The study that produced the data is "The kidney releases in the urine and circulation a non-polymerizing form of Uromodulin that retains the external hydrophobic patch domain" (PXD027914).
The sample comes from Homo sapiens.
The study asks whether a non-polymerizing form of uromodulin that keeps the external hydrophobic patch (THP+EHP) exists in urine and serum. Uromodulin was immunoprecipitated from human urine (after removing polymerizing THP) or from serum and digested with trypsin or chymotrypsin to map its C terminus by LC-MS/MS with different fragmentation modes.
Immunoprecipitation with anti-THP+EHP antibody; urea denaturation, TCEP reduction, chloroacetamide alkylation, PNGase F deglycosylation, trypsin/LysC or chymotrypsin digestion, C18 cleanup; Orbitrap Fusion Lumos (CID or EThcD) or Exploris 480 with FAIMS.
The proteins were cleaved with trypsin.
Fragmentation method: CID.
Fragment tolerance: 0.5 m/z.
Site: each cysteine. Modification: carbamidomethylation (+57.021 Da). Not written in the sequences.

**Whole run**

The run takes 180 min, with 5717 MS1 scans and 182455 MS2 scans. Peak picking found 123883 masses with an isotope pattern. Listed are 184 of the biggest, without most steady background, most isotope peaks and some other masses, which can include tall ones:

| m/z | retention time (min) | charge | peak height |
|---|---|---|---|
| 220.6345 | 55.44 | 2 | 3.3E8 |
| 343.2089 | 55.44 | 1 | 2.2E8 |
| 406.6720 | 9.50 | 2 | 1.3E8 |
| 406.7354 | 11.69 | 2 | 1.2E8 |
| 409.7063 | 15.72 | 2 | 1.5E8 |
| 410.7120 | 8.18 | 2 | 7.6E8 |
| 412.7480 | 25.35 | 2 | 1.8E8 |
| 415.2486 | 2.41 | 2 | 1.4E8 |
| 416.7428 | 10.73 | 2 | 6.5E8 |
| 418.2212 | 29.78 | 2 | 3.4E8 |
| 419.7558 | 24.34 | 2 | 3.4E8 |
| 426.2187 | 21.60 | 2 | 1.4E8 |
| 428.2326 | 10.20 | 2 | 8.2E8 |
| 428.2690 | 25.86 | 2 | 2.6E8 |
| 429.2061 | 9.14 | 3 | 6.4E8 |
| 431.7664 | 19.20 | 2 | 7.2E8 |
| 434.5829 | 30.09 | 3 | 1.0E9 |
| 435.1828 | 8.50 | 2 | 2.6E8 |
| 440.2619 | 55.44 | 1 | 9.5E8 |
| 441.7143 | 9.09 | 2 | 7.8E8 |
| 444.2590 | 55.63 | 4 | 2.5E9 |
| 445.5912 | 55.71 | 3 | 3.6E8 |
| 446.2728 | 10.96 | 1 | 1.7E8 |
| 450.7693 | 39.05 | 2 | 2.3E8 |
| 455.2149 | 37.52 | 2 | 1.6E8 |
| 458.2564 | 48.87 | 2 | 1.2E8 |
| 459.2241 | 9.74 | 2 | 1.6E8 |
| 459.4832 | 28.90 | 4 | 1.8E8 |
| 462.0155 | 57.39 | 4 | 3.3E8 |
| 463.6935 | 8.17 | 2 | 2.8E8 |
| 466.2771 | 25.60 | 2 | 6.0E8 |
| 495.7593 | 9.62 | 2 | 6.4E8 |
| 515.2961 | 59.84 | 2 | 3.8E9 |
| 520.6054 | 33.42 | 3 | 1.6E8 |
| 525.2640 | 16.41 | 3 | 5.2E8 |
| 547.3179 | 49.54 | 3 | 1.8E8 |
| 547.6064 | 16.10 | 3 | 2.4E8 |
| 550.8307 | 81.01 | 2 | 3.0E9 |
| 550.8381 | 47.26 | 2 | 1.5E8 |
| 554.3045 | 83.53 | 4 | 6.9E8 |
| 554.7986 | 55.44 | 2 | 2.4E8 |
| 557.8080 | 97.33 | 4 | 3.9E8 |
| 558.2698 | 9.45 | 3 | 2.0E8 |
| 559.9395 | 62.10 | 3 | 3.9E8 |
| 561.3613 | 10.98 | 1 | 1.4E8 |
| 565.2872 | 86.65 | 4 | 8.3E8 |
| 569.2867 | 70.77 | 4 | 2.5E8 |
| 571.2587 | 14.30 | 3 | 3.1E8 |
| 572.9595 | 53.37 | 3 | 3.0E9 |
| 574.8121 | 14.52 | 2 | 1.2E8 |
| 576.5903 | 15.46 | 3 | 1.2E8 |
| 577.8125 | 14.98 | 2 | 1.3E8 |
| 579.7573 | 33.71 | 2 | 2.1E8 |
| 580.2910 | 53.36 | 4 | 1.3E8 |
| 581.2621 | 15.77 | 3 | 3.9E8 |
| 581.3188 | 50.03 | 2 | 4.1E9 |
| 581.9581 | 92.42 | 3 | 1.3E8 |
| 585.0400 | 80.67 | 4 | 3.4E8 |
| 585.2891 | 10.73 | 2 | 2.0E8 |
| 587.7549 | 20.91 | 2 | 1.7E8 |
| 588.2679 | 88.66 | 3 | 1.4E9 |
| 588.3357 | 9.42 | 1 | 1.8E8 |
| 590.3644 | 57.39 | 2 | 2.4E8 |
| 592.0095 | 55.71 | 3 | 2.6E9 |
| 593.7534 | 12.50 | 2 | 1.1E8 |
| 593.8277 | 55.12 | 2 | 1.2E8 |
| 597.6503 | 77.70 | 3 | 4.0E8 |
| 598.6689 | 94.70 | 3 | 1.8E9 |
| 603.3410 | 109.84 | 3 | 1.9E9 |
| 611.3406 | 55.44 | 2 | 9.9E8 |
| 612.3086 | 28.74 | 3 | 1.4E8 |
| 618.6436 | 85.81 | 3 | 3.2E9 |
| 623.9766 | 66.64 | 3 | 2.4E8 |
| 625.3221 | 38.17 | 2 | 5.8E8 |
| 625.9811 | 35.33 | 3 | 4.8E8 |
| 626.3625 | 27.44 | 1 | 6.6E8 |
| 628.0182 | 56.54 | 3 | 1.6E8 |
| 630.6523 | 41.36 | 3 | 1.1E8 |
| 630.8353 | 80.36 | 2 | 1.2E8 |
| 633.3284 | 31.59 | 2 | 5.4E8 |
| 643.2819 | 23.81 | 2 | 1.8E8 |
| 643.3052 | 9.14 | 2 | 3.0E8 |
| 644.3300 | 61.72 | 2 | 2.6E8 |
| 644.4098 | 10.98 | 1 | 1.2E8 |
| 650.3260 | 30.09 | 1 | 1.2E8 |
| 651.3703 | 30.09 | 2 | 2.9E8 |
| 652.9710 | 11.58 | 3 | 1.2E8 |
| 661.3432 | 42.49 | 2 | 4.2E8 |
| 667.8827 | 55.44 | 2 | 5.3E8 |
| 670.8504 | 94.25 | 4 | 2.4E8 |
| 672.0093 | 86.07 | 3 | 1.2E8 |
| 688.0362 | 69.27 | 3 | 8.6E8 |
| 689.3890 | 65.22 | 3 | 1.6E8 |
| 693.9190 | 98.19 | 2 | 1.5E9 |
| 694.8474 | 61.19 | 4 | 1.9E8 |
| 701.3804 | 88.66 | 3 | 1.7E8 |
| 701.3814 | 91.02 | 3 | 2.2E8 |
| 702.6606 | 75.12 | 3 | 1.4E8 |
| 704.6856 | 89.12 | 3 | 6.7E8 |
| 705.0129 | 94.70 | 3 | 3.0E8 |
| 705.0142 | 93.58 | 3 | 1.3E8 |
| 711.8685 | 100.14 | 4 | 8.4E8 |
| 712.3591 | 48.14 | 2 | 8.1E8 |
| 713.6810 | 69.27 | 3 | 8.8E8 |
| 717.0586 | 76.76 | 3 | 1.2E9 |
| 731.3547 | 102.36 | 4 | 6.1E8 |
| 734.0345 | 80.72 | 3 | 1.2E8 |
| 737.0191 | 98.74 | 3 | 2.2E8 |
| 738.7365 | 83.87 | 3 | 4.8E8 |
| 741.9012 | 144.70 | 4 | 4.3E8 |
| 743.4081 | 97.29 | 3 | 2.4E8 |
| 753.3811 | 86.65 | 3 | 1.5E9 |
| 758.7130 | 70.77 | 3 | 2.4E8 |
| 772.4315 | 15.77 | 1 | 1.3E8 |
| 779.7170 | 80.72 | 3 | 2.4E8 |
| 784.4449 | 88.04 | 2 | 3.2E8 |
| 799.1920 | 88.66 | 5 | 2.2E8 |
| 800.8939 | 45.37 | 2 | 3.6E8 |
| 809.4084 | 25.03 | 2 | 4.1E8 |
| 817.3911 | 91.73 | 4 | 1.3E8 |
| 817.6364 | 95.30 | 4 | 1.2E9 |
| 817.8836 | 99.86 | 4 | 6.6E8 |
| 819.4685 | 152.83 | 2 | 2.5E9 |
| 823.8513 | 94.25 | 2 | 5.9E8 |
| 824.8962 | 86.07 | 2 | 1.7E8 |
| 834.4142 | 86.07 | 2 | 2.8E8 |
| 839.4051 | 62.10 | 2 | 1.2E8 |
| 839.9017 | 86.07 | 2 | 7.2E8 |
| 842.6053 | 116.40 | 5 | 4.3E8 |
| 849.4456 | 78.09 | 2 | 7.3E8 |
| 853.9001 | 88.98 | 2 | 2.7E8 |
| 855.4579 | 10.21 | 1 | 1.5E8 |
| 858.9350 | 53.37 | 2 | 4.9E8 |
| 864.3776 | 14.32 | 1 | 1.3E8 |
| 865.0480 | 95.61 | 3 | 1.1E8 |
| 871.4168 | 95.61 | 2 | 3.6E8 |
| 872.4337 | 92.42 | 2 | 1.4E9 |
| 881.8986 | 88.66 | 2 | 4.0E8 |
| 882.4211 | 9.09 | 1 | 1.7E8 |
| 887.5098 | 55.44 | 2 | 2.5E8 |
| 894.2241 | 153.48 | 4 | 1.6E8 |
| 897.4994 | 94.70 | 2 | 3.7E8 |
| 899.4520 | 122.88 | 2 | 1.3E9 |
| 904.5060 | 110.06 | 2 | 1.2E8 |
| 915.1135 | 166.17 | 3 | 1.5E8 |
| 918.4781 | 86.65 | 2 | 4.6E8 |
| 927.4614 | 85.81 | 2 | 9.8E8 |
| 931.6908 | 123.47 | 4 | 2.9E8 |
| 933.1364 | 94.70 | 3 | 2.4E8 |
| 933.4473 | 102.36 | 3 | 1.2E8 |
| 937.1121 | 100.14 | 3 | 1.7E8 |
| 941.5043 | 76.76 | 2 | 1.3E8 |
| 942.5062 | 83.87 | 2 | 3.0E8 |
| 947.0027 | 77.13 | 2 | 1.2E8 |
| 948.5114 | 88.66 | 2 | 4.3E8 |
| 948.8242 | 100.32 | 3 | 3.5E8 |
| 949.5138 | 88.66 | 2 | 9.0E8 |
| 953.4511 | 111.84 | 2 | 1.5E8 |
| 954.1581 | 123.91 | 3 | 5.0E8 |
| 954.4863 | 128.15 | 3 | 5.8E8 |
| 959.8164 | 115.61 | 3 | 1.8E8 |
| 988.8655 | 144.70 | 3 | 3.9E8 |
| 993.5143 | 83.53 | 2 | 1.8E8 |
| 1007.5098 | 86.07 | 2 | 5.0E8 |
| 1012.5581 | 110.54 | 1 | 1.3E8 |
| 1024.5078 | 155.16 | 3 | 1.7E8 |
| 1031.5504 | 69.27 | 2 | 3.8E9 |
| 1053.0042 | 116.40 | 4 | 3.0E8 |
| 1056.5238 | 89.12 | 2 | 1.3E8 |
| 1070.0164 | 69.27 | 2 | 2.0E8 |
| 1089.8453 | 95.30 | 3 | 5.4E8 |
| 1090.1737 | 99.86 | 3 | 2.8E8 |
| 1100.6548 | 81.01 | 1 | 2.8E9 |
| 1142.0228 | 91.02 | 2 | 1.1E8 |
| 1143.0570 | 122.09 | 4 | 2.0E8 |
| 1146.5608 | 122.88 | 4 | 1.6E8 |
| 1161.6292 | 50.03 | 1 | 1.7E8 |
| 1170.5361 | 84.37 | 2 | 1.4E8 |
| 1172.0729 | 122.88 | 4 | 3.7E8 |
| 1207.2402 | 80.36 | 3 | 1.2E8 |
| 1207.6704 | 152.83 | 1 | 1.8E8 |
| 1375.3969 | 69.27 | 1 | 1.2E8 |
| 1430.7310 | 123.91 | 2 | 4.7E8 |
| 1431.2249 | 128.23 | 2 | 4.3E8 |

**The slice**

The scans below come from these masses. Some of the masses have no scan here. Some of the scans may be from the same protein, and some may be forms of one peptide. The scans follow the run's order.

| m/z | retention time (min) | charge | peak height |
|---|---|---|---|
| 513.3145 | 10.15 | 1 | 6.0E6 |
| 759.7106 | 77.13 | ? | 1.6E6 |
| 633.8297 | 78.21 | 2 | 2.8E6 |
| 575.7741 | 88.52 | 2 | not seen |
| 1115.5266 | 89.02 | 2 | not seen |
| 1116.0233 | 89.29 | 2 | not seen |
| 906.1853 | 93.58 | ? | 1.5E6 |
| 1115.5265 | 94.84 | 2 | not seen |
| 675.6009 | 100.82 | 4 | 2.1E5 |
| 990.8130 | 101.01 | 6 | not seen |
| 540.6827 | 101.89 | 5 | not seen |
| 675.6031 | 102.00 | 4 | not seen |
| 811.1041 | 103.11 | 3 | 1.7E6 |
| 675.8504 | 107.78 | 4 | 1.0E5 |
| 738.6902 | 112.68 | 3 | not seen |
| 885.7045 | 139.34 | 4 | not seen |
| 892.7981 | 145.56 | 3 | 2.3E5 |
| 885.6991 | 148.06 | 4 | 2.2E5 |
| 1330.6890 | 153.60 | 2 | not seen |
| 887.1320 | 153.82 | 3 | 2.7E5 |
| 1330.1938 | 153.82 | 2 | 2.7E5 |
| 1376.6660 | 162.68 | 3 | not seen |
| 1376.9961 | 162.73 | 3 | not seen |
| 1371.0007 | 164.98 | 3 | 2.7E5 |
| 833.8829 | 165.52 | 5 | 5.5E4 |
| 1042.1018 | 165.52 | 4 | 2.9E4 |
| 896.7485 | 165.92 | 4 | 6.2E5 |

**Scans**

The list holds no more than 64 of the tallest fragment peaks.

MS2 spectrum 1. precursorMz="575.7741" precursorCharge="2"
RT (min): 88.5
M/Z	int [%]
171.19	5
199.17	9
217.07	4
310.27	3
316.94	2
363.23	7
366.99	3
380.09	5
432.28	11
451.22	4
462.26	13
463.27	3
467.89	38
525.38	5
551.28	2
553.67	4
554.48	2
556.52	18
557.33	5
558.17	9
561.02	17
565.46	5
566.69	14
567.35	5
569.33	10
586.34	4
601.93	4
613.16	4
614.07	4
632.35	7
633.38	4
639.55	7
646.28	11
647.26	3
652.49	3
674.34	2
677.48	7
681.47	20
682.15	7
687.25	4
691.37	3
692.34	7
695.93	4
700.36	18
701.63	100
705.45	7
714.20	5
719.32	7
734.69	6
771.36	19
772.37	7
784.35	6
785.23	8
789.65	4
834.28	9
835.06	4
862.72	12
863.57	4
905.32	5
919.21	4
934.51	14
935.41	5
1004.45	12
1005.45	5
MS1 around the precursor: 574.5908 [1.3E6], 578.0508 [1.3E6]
Fragment ions: {"y3": 432.28, "y4": 569.33, "y5": 700.36, "y6": 771.36, "y7": 934.51, "y7++": 467.89, "b2": 217.07, "b3": 380.09, "b4": 451.22, "b6": 719.32, "b7": 905.32, "b8": 1004.45, "y4-H2O": 551.28, "b2-H2O": 199.17, "p-H2O++": 566.69, "y6 13C": 772.37, "y7 13C": 935.41, "b8 13C": 1005.45}
Peptide call: TDYAMHWVK
Conf.: 0.99

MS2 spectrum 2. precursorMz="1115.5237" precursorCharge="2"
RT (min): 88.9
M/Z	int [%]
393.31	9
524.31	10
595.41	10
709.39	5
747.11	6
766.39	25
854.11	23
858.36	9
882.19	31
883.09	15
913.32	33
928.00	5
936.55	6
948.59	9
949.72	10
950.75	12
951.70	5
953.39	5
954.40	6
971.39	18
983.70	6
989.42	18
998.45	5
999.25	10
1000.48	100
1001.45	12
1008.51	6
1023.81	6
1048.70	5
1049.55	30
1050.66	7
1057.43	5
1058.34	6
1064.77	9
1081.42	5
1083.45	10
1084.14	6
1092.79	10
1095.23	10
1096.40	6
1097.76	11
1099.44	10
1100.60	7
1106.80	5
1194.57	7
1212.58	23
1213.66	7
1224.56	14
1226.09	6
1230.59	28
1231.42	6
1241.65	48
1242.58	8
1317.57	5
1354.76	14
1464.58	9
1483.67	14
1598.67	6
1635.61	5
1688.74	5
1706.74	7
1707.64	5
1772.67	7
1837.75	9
Fragment ions: {"y3": 393.31, "y4": 524.31, "y5": 595.41, "y6": 709.39, "y7": 766.39, "y8": 913.32, "y9": 1000.48, "y11": 1241.65, "y12": 1354.76, "y13": 1483.67, "y14": 1598.67, "y18++": 1008.51, "b9": 989.42, "b11": 1230.59, "b12": 1317.57, "b13": 1464.58, "b15": 1635.61, "b16": 1706.74, "b17": 1837.75, "y11-NH3": 1224.56, "b8-H2O": 858.36, "b9-H2O": 971.39, "b10-H2O": 1099.44, "b11-H2O": 1212.58, "b16-H2O": 1688.74, "y9 13C": 1001.45, "b11 13C": 1231.42, "y11 13C": 1242.58, "b16 13C": 1707.64}
Peptide call: TLN[+0.9840]QSSDELQLSM[+15.9949]GNAMFVK
Conf.: 0.70
Alternative assignments: TLNQ[+0.9840]SSDELQLSM[+15.9949]GNAMFVK - 0.25
From: Alpha-1-antichymotrypsin (SERPINA3, P01011)

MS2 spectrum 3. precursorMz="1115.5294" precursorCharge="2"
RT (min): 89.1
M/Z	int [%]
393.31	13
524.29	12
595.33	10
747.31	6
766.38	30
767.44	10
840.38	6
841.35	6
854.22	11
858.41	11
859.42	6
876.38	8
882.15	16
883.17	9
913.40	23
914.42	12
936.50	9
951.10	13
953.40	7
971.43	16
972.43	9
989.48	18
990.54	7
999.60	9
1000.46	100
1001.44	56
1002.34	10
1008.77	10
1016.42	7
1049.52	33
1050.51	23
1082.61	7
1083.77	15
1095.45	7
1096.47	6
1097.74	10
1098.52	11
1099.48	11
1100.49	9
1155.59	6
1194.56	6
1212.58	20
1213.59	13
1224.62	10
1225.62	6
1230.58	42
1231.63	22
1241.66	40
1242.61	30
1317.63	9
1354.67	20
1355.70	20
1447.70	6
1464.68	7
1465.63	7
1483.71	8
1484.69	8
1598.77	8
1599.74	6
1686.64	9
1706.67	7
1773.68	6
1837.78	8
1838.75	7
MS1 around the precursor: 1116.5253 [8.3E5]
Fragment ions: {"y3": 393.31, "y4": 524.29, "y5": 595.33, "y7": 766.38, "y8": 913.40, "y9": 1000.46, "y11": 1241.66, "y12": 1354.67, "y13": 1483.71, "y14": 1598.77, "y17++": 951.10, "y18++": 1008.77, "b7": 747.31, "b8": 876.38, "b9": 989.48, "b11": 1230.58, "b12": 1317.63, "b13": 1464.68, "b16": 1706.67, "b17": 1837.78, "y10-H2O": 1095.45, "y11-NH3": 1224.62, "y13-H2O": 1465.63, "y18-H2O++": 999.60, "b8-H2O": 858.41, "b9-H2O": 971.43, "b11-H2O": 1212.58, "b13-NH3": 1447.70, "y7 13C": 767.44, "y8 13C": 914.42, "b9 13C": 990.54, "y9 13C": 1001.44, "y11-NH3 13C": 1225.62, "b11 13C": 1231.63, "y11 13C": 1242.61, "y12 13C": 1355.70, "y13 13C": 1484.69, "y14 13C": 1599.74, "b17 13C": 1838.75}
Peptide call: TLN[+0.9840]QSSDELQLSM[+15.9949]GNAMFVK
Conf.: 0.60
Alternative assignments: TLNQ[+0.9840]SSDELQLSM[+15.9949]GNAMFVK - 0.20
From: Alpha-1-antichymotrypsin (SERPINA3, P01011), if the peptide is right

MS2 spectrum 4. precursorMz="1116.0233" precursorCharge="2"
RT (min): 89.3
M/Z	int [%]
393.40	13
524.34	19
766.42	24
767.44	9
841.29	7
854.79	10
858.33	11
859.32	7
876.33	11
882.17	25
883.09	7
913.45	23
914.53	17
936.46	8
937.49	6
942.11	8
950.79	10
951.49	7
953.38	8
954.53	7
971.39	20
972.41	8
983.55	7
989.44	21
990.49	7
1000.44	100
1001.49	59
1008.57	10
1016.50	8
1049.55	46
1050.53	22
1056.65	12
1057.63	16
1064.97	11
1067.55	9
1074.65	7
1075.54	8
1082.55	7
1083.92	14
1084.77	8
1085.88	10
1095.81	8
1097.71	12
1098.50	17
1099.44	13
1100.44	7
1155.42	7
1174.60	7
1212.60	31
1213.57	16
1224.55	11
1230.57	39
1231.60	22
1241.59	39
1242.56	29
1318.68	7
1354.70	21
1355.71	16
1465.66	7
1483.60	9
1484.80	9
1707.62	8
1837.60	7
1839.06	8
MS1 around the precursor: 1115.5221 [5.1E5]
Fragment ions: {"y3": 393.40, "y4": 524.34, "y7": 766.42, "y8": 913.45, "y9": 1000.44, "y11": 1241.59, "y12": 1354.70, "y13": 1483.60, "y18++": 1008.57, "y19++": 1064.97, "b8": 876.33, "b9": 989.44, "b11": 1230.57, "y9-NH3": 983.55, "y11-NH3": 1224.55, "y13-H2O": 1465.66, "y17-H2O++": 942.11, "b8-H2O": 858.33, "b9-H2O": 971.39, "b11-H2O": 1212.60, "y7 13C": 767.44, "y8 13C": 914.53, "b9 13C": 990.49, "y9 13C": 1001.49, "b11 13C": 1231.60, "y11 13C": 1242.56, "y12 13C": 1355.71}
Peptide call: TLN[+0.9840]QSSDELQLSM[+15.9949]GNAMFVK isolated at M+1
Conf.: 0.90
From: Alpha-1-antichymotrypsin (SERPINA3, P01011)

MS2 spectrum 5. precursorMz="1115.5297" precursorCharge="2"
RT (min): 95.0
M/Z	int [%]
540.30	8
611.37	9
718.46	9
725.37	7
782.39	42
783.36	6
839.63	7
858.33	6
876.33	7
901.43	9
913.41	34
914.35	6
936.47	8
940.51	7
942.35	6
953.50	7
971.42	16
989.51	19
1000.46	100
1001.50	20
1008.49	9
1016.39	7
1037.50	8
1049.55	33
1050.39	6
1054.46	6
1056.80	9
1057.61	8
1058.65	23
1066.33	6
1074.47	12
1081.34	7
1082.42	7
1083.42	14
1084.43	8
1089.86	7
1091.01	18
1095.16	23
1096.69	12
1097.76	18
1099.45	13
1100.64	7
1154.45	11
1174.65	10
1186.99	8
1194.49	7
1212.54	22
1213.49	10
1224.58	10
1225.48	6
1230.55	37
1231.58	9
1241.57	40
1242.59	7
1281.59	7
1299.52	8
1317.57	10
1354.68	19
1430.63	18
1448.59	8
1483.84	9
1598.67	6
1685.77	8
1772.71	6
Fragment ions: {"y4": 540.30, "y5": 611.37, "y6": 725.37, "y7": 782.39, "y8": 913.41, "y9": 1000.46, "y11": 1241.57, "y12": 1354.68, "y13": 1483.84, "y14": 1598.67, "y15": 1685.77, "y16": 1772.71, "y18++": 1008.49, "b8": 876.33, "b9": 989.51, "b11": 1230.55, "b12": 1317.57, "b13": 1448.59, "y11-NH3": 1224.58, "b8-H2O": 858.33, "b9-H2O": 971.42, "b10-H2O": 1099.45, "b11-H2O": 1212.54, "b12-H2O": 1299.52, "b13-H2O": 1430.63, "y7 13C": 783.36, "y8 13C": 914.35, "y9 13C": 1001.50, "b10-H2O 13C": 1100.64, "b11-H2O 13C": 1213.49, "y11-NH3 13C": 1225.48, "b11 13C": 1231.58, "y11 13C": 1242.59}
Peptide call: TLN[+0.9840]QSSDELQLSMGNAM[+15.9949]FVK
Conf.: 0.55
Alternative assignments: TLNQ[+0.9840]SSDELQLSMGNAM[+15.9949]FVK - 0.40
From: Alpha-1-antichymotrypsin (SERPINA3, P01011)

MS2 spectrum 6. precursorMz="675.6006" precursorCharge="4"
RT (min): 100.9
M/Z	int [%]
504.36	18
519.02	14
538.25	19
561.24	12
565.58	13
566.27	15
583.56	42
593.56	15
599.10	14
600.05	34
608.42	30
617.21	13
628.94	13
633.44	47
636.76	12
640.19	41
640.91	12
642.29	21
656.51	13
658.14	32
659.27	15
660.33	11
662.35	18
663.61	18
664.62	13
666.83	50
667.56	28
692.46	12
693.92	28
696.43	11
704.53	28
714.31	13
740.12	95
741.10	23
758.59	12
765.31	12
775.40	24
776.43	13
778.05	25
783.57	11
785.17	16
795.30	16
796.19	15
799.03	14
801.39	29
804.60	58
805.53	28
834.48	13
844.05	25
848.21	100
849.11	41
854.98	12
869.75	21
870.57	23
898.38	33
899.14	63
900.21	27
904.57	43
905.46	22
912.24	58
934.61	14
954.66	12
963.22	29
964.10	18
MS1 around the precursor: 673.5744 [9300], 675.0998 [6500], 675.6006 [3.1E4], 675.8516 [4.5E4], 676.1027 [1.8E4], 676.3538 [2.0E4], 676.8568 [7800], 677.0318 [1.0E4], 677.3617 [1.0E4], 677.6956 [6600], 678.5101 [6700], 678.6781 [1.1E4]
Fragment ions: {"y4": 538.25, "y9++": 583.56, "y11++": 704.53, "y12++": 740.12, "y13++": 804.60, "y14++": 848.21, "y15++": 898.38, "y16++": 963.22, "b5": 561.24, "b7": 775.40, "b8": 904.57, "b7 13C": 776.43, "b8 13C": 905.46}
Peptide call: GLKFN[+0.9840]LTETSEAEIHQSFQHLLR
Conf.: 0.85
From: Alpha-1-antichymotrypsin (SERPINA3, P01011)

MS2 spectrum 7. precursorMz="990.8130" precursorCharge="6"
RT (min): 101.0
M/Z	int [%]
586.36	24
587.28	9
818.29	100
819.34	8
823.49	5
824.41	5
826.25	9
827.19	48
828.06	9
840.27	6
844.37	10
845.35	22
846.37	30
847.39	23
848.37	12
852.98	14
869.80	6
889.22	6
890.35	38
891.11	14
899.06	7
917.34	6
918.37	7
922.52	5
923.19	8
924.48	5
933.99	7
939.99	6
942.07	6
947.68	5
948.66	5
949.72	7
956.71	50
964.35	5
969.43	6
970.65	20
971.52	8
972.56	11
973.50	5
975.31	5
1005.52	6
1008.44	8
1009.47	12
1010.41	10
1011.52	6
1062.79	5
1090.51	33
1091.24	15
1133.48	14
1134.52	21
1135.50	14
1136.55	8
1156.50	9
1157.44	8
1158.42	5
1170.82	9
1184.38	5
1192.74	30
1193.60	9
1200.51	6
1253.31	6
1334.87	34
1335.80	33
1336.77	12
Fragment ions: no assignments
Peptide call: no confident match

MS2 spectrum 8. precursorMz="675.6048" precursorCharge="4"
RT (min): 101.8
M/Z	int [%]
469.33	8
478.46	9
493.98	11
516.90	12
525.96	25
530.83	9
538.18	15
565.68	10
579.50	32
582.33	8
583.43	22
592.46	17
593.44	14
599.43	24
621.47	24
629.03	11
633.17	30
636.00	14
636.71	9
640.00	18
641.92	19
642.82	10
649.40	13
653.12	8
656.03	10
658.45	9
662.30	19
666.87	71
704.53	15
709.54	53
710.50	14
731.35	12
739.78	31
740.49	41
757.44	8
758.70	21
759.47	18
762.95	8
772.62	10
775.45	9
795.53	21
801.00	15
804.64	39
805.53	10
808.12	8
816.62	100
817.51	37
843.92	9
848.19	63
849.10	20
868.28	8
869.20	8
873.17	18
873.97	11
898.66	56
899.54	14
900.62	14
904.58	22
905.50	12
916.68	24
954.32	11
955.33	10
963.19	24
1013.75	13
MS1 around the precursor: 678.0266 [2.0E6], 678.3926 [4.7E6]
Fragment ions: {"y4": 538.18, "y11++": 704.53, "y12++": 739.78, "y13++": 804.64, "y14++": 848.19, "y15++": 898.66, "y16++": 963.19, "y17++": 1013.75, "b7-NH3": 757.44}
Peptide call: GLKFNLTETSEAEIHQSFQHLLR isolated at M+1
Conf.: 0.60
Alternative assignments: GLKFN[+0.9840]LTETSEAEIHQSFQHLLR - 0.35
From: Alpha-1-antichymotrypsin (SERPINA3, P01011)

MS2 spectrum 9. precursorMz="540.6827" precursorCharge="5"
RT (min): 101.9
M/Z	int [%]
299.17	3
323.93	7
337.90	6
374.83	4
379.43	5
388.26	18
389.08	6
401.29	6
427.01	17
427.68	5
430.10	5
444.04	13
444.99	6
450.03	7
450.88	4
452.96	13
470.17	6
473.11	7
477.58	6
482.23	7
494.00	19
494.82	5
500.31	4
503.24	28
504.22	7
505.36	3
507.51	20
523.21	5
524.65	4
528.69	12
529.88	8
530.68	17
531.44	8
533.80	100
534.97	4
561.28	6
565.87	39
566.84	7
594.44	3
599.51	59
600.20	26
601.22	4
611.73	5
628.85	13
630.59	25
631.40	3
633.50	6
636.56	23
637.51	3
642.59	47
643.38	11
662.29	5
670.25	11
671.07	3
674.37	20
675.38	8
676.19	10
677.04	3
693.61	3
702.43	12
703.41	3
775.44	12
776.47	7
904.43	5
Same neutral mass as scan 6, at another charge. Recurring here: scan 6's b5, b7 and b8.
Fragment ions: {"y3": 401.29, "y12+++": 494.00, "y14+++": 565.87, "y15+++": 599.51, "y16+++": 642.59, "y17+++": 676.19, "b3": 299.17, "b5": 561.28, "b6": 674.37, "b7": 775.44, "b7++": 388.26, "b8": 904.43, "b8++": 452.96, "b9++": 503.24, "b13-H2O++": 702.43, "b6 13C": 675.38, "b7 13C": 776.47}
Peptide call: GLKFN[+0.9840]LTETSEAEIHQSFQHLLR
Conf.: 0.95
From: Alpha-1-antichymotrypsin (SERPINA3, P01011)

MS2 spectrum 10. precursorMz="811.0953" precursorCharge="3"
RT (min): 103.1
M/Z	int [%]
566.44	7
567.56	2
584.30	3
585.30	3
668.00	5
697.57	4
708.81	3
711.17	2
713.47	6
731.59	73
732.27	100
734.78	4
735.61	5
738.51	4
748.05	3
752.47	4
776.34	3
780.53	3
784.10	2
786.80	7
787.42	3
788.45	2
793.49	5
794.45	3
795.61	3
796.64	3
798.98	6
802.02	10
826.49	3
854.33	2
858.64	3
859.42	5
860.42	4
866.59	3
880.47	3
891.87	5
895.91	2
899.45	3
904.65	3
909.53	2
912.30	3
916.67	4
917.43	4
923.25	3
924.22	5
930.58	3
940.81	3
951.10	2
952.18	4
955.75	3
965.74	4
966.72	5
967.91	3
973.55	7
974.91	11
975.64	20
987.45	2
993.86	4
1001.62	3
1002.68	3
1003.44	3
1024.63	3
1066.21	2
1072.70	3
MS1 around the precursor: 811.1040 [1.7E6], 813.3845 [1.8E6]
Fragment ions: no assignments
Peptide call: unassigned

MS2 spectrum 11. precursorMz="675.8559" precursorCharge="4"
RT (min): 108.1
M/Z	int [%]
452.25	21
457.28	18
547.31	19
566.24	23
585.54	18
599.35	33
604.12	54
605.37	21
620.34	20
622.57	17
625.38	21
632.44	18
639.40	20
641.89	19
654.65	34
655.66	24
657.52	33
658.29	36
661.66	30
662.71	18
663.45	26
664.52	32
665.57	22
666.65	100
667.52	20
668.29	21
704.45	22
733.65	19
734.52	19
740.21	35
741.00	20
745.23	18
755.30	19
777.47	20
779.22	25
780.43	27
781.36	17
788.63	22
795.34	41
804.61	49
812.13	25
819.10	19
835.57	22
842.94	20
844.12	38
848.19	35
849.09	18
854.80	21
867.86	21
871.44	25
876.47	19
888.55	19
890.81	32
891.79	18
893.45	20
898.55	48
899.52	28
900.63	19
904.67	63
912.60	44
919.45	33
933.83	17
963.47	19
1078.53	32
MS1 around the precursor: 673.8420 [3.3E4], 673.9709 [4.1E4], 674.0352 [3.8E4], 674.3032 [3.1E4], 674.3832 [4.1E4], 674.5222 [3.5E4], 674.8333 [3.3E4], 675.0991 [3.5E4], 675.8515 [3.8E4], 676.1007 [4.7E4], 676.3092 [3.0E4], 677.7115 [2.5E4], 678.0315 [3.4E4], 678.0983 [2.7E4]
Fragment ions: {"y5": 666.65, "y11++": 704.45, "y12++": 740.21, "y13++": 804.61, "y14++": 848.19, "y15++": 898.55, "y15+++": 599.35, "b8++": 452.25, "y5 13C": 667.52}
Peptide call: GLKFNLTETSEAEIHQSFQHLLR isolated at M+2
Conf.: 0.95
From: Alpha-1-antichymotrypsin (SERPINA3, P01011)

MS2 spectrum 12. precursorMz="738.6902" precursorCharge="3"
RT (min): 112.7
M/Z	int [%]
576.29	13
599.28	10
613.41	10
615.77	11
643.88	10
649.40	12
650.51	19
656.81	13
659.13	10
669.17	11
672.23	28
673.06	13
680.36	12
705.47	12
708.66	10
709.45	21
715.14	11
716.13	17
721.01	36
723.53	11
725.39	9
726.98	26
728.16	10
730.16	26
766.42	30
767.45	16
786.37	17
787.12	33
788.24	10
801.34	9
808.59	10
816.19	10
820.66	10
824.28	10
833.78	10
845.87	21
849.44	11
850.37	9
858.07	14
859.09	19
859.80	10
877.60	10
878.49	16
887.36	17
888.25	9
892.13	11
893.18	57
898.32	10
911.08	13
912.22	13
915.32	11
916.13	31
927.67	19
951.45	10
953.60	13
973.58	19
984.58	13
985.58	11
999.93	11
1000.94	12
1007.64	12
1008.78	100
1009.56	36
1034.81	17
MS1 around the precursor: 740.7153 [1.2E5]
Fragment ions: {"y6": 709.45, "y7": 766.42, "y9": 984.58, "y11++": 613.41, "b11++": 615.77, "b16++": 845.87, "y7 13C": 767.45}
Peptide call: TLN[+0.9840]QSSDELQLSMGNAMFVK
Conf.: 0.15
Alternative assignments: TLNQ[+0.9840]SSDELQLSMGNAMFVK - 0.10; TLNQSSDELQLSMGNAMFVK isolated at M+1 - 0.10; TLNQSSDELQ[+0.9840]LSMGNAMFVK - 0.10
From: Alpha-1-antichymotrypsin (SERPINA3, P01011), if the peptide is right

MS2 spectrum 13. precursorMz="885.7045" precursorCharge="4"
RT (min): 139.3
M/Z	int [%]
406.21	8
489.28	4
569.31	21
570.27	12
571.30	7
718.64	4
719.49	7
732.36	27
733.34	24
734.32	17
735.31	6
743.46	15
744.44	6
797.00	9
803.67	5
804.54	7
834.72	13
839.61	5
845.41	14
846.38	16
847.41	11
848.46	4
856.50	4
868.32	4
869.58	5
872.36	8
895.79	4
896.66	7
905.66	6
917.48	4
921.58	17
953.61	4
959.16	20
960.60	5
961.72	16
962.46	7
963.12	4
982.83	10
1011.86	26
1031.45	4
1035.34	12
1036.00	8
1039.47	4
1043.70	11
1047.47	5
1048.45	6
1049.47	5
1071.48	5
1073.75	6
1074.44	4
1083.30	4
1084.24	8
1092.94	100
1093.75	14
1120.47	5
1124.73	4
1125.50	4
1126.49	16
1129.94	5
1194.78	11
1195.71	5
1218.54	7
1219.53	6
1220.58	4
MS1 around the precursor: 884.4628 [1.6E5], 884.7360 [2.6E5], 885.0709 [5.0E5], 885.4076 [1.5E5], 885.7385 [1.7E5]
Fragment ions: {"y6": 743.46, "y7": 856.50, "y20++": 1194.78, "y20+++": 797.00, "y21+++": 834.72, "y22+++": 872.36, "y24+++": 959.16, "y25+++": 982.83, "y26+++": 1011.86, "y27+++": 1035.34, "y29+++": 1092.94, "y30+++": 1126.49, "b10": 1039.47, "b15++": 804.54, "y6 13C": 744.44}
Peptide call: YTGN[+0.9840]ASALFILPDQDKM[+15.9949]EEVEAMLLPETLKR
Conf.: 0.50
Alternative assignments: YTGNASALFILPDQDKM[+15.9949]EEVEAMLLPETLKR isolated at M+1 - 0.20; YTGN[+0.9840]ASALFILPDQDKMEEVEAM[+15.9949]LLPETLKR - 0.05; YTGNASALFILPDQ[+0.9840]DKM[+15.9949]EEVEAMLLPETLKR - 0.05
From: Alpha-1-antichymotrypsin (SERPINA3, P01011)

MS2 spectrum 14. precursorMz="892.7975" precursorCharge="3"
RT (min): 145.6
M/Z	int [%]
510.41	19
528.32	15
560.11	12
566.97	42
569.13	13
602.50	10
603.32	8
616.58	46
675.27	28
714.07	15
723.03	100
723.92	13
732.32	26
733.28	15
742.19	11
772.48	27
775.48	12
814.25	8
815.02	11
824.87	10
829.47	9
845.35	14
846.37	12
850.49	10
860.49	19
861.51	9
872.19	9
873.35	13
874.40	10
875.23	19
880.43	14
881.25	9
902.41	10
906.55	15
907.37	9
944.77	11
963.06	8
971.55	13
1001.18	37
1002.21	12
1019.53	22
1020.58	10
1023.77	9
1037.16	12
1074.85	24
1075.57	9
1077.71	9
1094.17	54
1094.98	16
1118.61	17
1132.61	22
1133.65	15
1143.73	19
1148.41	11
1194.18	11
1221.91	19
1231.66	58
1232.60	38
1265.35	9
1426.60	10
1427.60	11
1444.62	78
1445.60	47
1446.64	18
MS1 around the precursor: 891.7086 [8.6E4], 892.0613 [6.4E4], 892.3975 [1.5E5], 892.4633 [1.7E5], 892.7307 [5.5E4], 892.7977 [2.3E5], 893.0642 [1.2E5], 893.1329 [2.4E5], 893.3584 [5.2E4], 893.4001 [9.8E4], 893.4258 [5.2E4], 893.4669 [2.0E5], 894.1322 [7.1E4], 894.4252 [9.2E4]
Fragment ions: {"y4": 528.32, "y5": 675.27, "y7": 902.41, "y12": 1444.62, "y12++": 723.03, "y13++": 772.48, "b6": 775.48, "b7": 906.55, "b8": 1019.53, "b8++": 510.41, "b9": 1132.61, "b9++": 566.97, "b10": 1231.66, "b10++": 616.58, "b16++": 944.77, "b17++": 1001.18, "b18++": 1074.85, "b19++": 1148.41, "b20++": 1221.91, "b21++": 1265.35, "y12-NH3": 1427.60, "b7 13C": 907.37, "b8 13C": 1020.58, "b9 13C": 1133.65, "b10 13C": 1232.60, "y12 13C": 1445.60}
Peptide call: FNRPFLMIIVPTDTQNIFFM[+15.9949]SK isolated at M+1
Conf.: 0.90
From: Alpha-1-antichymotrypsin (SERPINA3, P01011)

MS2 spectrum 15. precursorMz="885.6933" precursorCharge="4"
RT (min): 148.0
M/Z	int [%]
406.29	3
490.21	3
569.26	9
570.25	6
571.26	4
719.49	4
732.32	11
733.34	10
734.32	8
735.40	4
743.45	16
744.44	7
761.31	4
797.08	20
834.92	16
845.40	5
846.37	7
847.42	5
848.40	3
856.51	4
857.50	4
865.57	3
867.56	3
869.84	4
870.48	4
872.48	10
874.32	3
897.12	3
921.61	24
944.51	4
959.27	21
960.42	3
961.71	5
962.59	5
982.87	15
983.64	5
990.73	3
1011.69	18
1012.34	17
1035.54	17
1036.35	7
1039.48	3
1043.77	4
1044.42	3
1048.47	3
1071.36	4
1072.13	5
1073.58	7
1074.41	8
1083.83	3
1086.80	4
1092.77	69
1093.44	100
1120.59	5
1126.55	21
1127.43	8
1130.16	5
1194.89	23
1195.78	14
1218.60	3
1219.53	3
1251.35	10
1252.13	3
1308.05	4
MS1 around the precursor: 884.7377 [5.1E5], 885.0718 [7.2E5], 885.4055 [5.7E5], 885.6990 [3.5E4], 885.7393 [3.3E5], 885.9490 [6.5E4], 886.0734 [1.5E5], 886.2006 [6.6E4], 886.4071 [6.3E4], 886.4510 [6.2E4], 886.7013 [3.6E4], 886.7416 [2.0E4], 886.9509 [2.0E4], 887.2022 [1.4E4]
Fragment ions: {"y6": 743.45, "y7": 856.51, "y20++": 1194.89, "y20+++": 797.08, "y21++": 1251.35, "y22+++": 872.48, "y25+++": 982.87, "y26+++": 1011.69, "y27+++": 1035.54, "y29+++": 1092.77, "y30+++": 1126.55, "b10": 1039.48, "b5-H2O": 490.21, "b8-H2O": 761.31, "y6 13C": 744.44}
Peptide call: YTGN[+0.9840]ASALFILPDQDKM[+15.9949]EEVEAMLLPETLKR
Conf.: 0.60
Alternative assignments: YTGNASALFILPDQ[+0.9840]DKM[+15.9949]EEVEAMLLPETLKR - 0.15; YTGN[+0.9840]ASALFILPDQDKMEEVEAM[+15.9949]LLPETLKR - 0.10
From: Alpha-1-antichymotrypsin (SERPINA3, P01011), if the peptide is right

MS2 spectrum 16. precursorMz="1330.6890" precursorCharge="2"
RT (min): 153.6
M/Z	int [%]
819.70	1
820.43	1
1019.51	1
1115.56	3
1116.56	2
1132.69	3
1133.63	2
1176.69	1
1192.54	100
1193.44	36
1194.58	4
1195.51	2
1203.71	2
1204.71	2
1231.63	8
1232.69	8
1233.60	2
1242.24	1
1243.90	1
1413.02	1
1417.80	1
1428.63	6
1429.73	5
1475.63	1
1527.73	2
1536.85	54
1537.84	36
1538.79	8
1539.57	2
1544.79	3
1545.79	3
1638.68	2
Fragment ions: {"y12": 1428.63, "b8": 1019.51, "b9": 1132.69, "b10": 1231.63, "b12": 1429.73, "b13": 1544.79, "b9 13C": 1133.63, "b10 13C": 1232.69, "b13 13C": 1545.79}
Peptide call: FNRPFLMIIVPTDTQNIFFMSK isolated at M+1
Conf.: 0.50
From: Alpha-1-antichymotrypsin (SERPINA3, P01011), if the peptide is right

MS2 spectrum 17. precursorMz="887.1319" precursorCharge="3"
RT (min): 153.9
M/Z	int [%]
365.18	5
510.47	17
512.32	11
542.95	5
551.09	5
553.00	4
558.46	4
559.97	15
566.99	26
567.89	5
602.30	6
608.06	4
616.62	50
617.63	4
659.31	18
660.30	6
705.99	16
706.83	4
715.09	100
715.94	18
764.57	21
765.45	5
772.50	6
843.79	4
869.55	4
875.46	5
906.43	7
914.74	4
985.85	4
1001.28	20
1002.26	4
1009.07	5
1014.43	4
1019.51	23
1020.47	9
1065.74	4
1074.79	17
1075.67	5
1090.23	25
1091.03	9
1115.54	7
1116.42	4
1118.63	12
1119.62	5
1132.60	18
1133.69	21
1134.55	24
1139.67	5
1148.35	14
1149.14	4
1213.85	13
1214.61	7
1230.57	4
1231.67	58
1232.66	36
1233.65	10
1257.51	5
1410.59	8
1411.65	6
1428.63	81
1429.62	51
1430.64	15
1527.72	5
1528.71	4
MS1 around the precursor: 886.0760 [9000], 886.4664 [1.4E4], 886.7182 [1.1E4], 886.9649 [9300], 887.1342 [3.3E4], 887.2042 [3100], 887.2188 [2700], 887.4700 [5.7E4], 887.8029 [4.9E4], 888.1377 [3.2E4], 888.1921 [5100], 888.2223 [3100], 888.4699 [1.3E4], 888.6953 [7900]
Fragment ions: {"y3": 365.18, "y4": 512.32, "y5": 659.31, "y6": 772.50, "y8": 1014.43, "y10": 1230.57, "y12": 1428.63, "y12++": 715.09, "y13": 1527.72, "b7": 906.43, "b8": 1019.51, "b8++": 510.47, "b9": 1132.60, "b9++": 566.99, "b10": 1231.67, "b10++": 616.62, "b17++": 1001.28, "b18++": 1074.79, "b19++": 1148.35, "b20++": 1213.85, "y12-H2O++": 705.99, "y13++ or b13-NH3++": 764.57, "y5 13C": 660.30, "b8 13C": 1020.47, "b10 13C": 1232.66, "y12 13C": 1429.62, "y13 13C": 1528.71}
Peptide call: FNRPFLMIIVPTDTQNIFFMSK
Conf.: 0.99
From: Alpha-1-antichymotrypsin (SERPINA3, P01011)

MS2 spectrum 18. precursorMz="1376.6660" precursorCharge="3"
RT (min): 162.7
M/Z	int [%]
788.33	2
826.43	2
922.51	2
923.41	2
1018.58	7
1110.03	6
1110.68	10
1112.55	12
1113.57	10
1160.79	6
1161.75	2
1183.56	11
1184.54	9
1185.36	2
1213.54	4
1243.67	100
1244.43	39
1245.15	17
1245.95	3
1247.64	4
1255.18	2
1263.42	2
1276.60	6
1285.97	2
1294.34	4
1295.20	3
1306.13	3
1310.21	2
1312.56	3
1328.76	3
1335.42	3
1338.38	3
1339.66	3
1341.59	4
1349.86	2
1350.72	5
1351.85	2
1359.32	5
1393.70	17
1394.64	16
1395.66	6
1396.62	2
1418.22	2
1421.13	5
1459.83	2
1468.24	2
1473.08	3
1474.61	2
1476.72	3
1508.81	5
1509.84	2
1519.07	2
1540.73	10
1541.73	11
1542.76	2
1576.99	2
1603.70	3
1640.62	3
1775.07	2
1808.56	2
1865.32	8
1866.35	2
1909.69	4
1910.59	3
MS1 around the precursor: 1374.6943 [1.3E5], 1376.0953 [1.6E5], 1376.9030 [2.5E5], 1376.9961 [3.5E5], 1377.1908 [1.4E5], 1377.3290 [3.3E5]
Fragment ions: {"y10": 1112.55, "y11": 1183.56, "y13": 1393.70, "y14": 1540.73, "y19++": 1018.58, "y21++": 1110.68, "y30++": 1603.70, "y33++": 1775.07, "b8": 922.51, "b11": 1243.67, "b23++": 1245.15, "b27++": 1473.08, "b28++": 1508.81, "b12-H2O": 1312.56, "y10 13C": 1113.57, "y11 13C": 1184.54, "y13 13C": 1394.64, "y14 13C": 1541.73}
Peptide call: GIFFDKN[+0.9840]VSM[+15.9949]SSECSTTPSPGIQ[+0.9840]VFPIAPSFADTFLSK
Conf.: 0.75
Alternative assignments: GIFFDKNVSM[+15.9949]SSECSTTPSPGIQ[+0.9840]VFPIAPSFADTFLSK isolated at M+1 - 0.05

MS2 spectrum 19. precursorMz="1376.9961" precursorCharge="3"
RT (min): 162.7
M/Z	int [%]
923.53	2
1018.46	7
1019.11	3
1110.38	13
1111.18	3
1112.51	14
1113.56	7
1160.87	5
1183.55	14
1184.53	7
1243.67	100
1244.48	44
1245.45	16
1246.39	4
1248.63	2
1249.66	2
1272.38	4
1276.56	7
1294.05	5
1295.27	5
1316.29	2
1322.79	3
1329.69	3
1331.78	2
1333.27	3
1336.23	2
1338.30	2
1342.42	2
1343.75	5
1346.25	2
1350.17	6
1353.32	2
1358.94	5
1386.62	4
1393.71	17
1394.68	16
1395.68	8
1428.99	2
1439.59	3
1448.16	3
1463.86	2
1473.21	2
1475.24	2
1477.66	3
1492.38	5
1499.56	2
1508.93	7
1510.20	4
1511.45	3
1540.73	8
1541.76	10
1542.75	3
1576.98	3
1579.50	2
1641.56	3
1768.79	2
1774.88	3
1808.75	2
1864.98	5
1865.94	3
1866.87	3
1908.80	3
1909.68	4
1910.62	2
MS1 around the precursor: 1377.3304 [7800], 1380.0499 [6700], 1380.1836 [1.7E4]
Fragment ions: {"y10": 1112.51, "y11": 1183.55, "y13": 1393.71, "y14": 1540.73, "y21++": 1110.38, "b11": 1243.67, "b17": 1908.80, "b24++": 1294.05, "y10 13C": 1113.56, "y11 13C": 1184.53, "y13 13C": 1394.68, "y14 13C": 1541.76, "b17 13C": 1909.68}
Peptide call: GIFFDKN[+0.9840]VSM[+15.9949]SSECSTTPSPGIQVFPIAPSFADTFLSK isolated at M+2
Conf.: 0.30
Alternative assignments: GIFFDKNVSM[+15.9949]SSECSTTPSPGIQ[+0.9840]VFPIAPSFADTFLSK isolated at M+2 - 0.25

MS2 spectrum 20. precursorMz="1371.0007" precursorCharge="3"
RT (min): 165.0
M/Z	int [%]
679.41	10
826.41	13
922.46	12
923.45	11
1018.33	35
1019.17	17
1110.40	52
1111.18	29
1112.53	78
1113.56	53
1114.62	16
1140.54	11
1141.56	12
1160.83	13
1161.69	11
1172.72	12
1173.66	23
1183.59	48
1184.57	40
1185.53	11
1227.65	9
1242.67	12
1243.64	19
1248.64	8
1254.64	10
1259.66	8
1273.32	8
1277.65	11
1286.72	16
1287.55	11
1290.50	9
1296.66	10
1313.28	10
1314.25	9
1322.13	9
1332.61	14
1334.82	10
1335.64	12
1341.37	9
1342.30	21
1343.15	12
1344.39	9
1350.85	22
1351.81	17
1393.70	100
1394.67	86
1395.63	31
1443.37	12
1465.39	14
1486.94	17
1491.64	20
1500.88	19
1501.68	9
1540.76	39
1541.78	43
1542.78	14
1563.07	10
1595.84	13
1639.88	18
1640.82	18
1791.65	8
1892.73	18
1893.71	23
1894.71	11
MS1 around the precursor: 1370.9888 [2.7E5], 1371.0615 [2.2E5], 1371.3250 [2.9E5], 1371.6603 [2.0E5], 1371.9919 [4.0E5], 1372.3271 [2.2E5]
Fragment ions: {"y10": 1112.53, "y11": 1183.59, "y12": 1296.66, "y13": 1393.70, "y14": 1540.76, "y15": 1639.88, "y19++": 1018.33, "y21++": 1110.40, "y22++": 1160.83, "y24++": 1254.64, "y25++": 1334.82, "b8": 922.46, "b10": 1140.54, "b16": 1791.65, "b17": 1892.73, "b22++": 1172.72, "b23-H2O++ or b11": 1227.65, "y10 13C": 1113.56, "y11 13C": 1184.57, "y13 13C": 1394.67, "y14 13C": 1541.78, "y15 13C": 1640.82, "b17 13C": 1893.71}
Peptide call: GIFFDKN[+0.9840]VSMSSECSTTPSPGIQVFPIAPSFADTFLSK
Conf.: 0.75

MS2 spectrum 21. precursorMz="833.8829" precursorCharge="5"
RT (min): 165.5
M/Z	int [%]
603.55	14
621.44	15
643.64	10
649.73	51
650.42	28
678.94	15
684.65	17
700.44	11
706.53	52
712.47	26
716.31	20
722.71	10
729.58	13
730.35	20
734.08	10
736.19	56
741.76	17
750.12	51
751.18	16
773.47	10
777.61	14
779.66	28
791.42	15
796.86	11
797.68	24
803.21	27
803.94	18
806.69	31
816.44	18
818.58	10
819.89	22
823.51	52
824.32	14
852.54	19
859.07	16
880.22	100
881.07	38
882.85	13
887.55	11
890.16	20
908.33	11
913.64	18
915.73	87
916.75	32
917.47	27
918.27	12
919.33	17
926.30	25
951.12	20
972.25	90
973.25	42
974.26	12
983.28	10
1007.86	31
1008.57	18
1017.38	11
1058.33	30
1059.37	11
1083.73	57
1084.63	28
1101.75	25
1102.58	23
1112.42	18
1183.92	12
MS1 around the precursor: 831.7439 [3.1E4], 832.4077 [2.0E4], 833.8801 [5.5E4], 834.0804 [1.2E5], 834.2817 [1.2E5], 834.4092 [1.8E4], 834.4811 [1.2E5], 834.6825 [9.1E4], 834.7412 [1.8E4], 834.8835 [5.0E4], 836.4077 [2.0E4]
Fragment ions: {"y5": 603.55, "y6": 716.31, "y13++": 706.53, "y14++": 750.12, "y15++": 806.69, "y16++": 880.22, "y17++": 915.73, "y18++": 972.25, "y19++": 1007.86, "y21++": 1101.75, "b13++": 734.08, "b14++": 777.61, "b21++": 1112.42, "y20++ or y30+++": 1058.33}
Peptide call: QLVLKAPDKNVIFSPLSISTALAFLSLGAHN[+0.9840]TTLTEILK
Conf.: 0.75
Alternative assignments: QLVLKAPDKNVIFSPLSISTALAFLSLGAHNTTLTEILK isolated at M+1 - 0.05
From: Alpha-1-antichymotrypsin (SERPINA3, P01011), if the peptide is right

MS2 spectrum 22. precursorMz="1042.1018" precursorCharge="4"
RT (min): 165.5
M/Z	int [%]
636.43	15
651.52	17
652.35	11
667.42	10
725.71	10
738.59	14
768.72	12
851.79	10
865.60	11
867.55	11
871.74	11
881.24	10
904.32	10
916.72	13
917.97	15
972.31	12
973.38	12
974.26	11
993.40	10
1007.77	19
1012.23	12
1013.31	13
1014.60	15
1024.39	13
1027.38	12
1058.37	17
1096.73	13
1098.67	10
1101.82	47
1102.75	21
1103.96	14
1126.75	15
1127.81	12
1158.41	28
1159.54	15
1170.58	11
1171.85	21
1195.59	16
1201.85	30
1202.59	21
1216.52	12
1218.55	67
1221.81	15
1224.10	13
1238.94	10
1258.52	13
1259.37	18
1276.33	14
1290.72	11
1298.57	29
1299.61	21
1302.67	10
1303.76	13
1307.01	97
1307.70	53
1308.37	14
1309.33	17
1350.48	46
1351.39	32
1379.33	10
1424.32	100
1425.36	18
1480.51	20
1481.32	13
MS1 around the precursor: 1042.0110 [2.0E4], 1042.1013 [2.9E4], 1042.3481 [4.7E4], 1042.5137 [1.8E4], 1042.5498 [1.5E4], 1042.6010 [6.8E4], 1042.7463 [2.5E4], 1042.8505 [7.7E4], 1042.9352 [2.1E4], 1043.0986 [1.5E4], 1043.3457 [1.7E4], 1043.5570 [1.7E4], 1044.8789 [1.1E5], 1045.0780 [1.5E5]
Fragment ions: {"y10": 1170.58, "y12": 1298.57, "y19++": 1007.77, "y21++": 1101.82, "y22++": 1158.41, "y23++": 1201.85, "y24++": 1258.52, "y25++": 1307.01, "y26++": 1350.48, "y28++": 1480.51, "b8": 865.60, "b6-NH3": 636.43, "y20++ or y30+++": 1058.37, "y12 13C": 1299.61}
Peptide call: QLVLKAPDKNVIFSPLSISTALAFLSLGAHN[+0.9840]TTLTEILK
Conf.: 0.75
From: Alpha-1-antichymotrypsin (SERPINA3, P01011), if the peptide is right

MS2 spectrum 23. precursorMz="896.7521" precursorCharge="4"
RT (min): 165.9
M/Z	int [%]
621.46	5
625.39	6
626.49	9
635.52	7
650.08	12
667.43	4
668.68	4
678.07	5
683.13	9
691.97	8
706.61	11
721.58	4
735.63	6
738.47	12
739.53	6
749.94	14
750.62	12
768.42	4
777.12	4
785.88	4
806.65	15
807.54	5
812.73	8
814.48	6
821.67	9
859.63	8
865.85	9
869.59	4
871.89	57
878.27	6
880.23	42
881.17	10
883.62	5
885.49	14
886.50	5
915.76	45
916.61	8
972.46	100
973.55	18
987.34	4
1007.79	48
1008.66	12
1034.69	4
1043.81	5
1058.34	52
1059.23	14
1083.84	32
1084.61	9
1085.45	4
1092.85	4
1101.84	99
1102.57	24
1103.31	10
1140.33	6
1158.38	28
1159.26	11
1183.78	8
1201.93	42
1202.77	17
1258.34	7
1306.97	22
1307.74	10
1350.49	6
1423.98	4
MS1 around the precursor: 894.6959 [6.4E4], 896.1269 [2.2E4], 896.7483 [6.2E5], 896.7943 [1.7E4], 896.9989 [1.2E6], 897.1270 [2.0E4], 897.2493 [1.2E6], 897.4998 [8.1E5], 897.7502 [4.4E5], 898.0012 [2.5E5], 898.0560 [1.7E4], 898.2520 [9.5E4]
Fragment ions: {"y11++": 621.46, "y12++": 650.08, "y13++": 706.61, "y14++": 749.94, "y15++": 806.65, "y16++": 880.23, "y17++": 915.76, "y19++": 1007.79, "y20++": 1058.34, "y21++": 1101.84, "y22++": 1158.38, "y23++": 1201.93, "y24++": 1258.34, "y25++": 1306.97, "y25+++": 871.89, "y26++": 1350.49, "y27++": 1423.98, "b6": 625.39, "b7": 738.47, "b8": 885.49, "b12++": 635.52, "b13++": 691.97, "b14++": 735.63, "b15++": 785.88, "b16++": 821.67, "b17++": 878.27, "b20++": 1043.81, "b9 or y18++": 972.46, "b7 13C": 739.53, "b8 13C": 886.50}
Peptide call: APDKNVIFSPLSISTALAFLSLGAHN[+0.9840]TTLTEILK
Conf.: 0.80
From: Alpha-1-antichymotrypsin (SERPINA3, P01011), if the peptide is right

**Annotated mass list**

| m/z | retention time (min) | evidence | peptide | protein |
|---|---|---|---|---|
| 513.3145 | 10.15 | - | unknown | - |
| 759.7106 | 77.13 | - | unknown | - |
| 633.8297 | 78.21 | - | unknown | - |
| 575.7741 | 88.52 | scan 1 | TDYAMHWVK | - |
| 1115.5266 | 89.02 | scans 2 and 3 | TLN[+0.9840]QSSDELQLSM[+15.9949]GNAMFVK (site uncertain) | SERPINA3 |
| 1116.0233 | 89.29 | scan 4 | TLN[+0.9840]QSSDELQLSM[+15.9949]GNAMFVK isolated at M+1 | SERPINA3 |
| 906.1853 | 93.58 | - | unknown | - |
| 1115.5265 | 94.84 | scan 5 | TLN[+0.9840]QSSDELQLSMGNAM[+15.9949]FVK (site uncertain) | SERPINA3 |
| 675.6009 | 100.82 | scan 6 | GLKFN[+0.9840]LTETSEAEIHQSFQHLLR | SERPINA3 |
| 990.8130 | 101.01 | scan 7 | unknown | - |
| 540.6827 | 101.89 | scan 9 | GLKFN[+0.9840]LTETSEAEIHQSFQHLLR | SERPINA3 |
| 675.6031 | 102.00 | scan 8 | GLKFNLTETSEAEIHQSFQHLLR isolated at M+1 (uncertain) | SERPINA3 |
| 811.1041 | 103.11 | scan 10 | unknown | - |
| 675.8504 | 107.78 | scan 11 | GLKFNLTETSEAEIHQSFQHLLR isolated at M+2 | SERPINA3 |
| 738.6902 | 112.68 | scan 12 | TLN[+0.9840]QSSDELQLSMGNAMFVK (only a guess) | SERPINA3, if the peptide is right |
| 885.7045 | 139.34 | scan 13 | YTGN[+0.9840]ASALFILPDQDKM[+15.9949]EEVEAMLLPETLKR (modification uncertain) | SERPINA3 |
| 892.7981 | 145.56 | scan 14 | FNRPFLMIIVPTDTQNIFFM[+15.9949]SK isolated at M+1 | SERPINA3 |
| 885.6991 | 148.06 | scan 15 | YTGN[+0.9840]ASALFILPDQDKM[+15.9949]EEVEAMLLPETLKR (uncertain) | SERPINA3, if the peptide is right |
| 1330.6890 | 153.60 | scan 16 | FNRPFLMIIVPTDTQNIFFMSK isolated at M+1 (uncertain) | SERPINA3, if the peptide is right |
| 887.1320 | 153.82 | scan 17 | FNRPFLMIIVPTDTQNIFFMSK | SERPINA3 |
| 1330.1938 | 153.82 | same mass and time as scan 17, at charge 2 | FNRPFLMIIVPTDTQNIFFMSK | SERPINA3 |
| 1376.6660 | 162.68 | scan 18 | GIFFDKN[+0.9840]VSM[+15.9949]SSECSTTPSPGIQ[+0.9840]VFPIAPSFADTFLSK (uncertain) | - |
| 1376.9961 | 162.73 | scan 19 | GIFFDKN[+0.9840]VSM[+15.9949]SSECSTTPSPGIQVFPIAPSFADTFLSK isolated at M+2 (only a guess) | - |
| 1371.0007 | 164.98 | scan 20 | GIFFDKN[+0.9840]VSMSSECSTTPSPGIQVFPIAPSFADTFLSK (uncertain) | - |
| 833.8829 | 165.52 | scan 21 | QLVLKAPDKNVIFSPLSISTALAFLSLGAHN[+0.9840]TTLTEILK (uncertain) | SERPINA3, if the peptide is right |
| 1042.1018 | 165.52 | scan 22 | QLVLKAPDKNVIFSPLSISTALAFLSLGAHN[+0.9840]TTLTEILK (uncertain) | SERPINA3, if the peptide is right |
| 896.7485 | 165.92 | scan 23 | APDKNVIFSPLSISTALAFLSLGAHN[+0.9840]TTLTEILK (uncertain) | SERPINA3, if the peptide is right |

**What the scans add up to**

- Scans 2, 4, 5, 6, 8, 9, 11, 13, 14 and 17: 4 peptides of Alpha-1-antichymotrypsin (SERPINA3, P01011). These scans cover residues 102-144, 268-298 and 395-416 of its 423 residues. Scans 3, 12, 15, 16, 21, 22 and 23 may belong here too.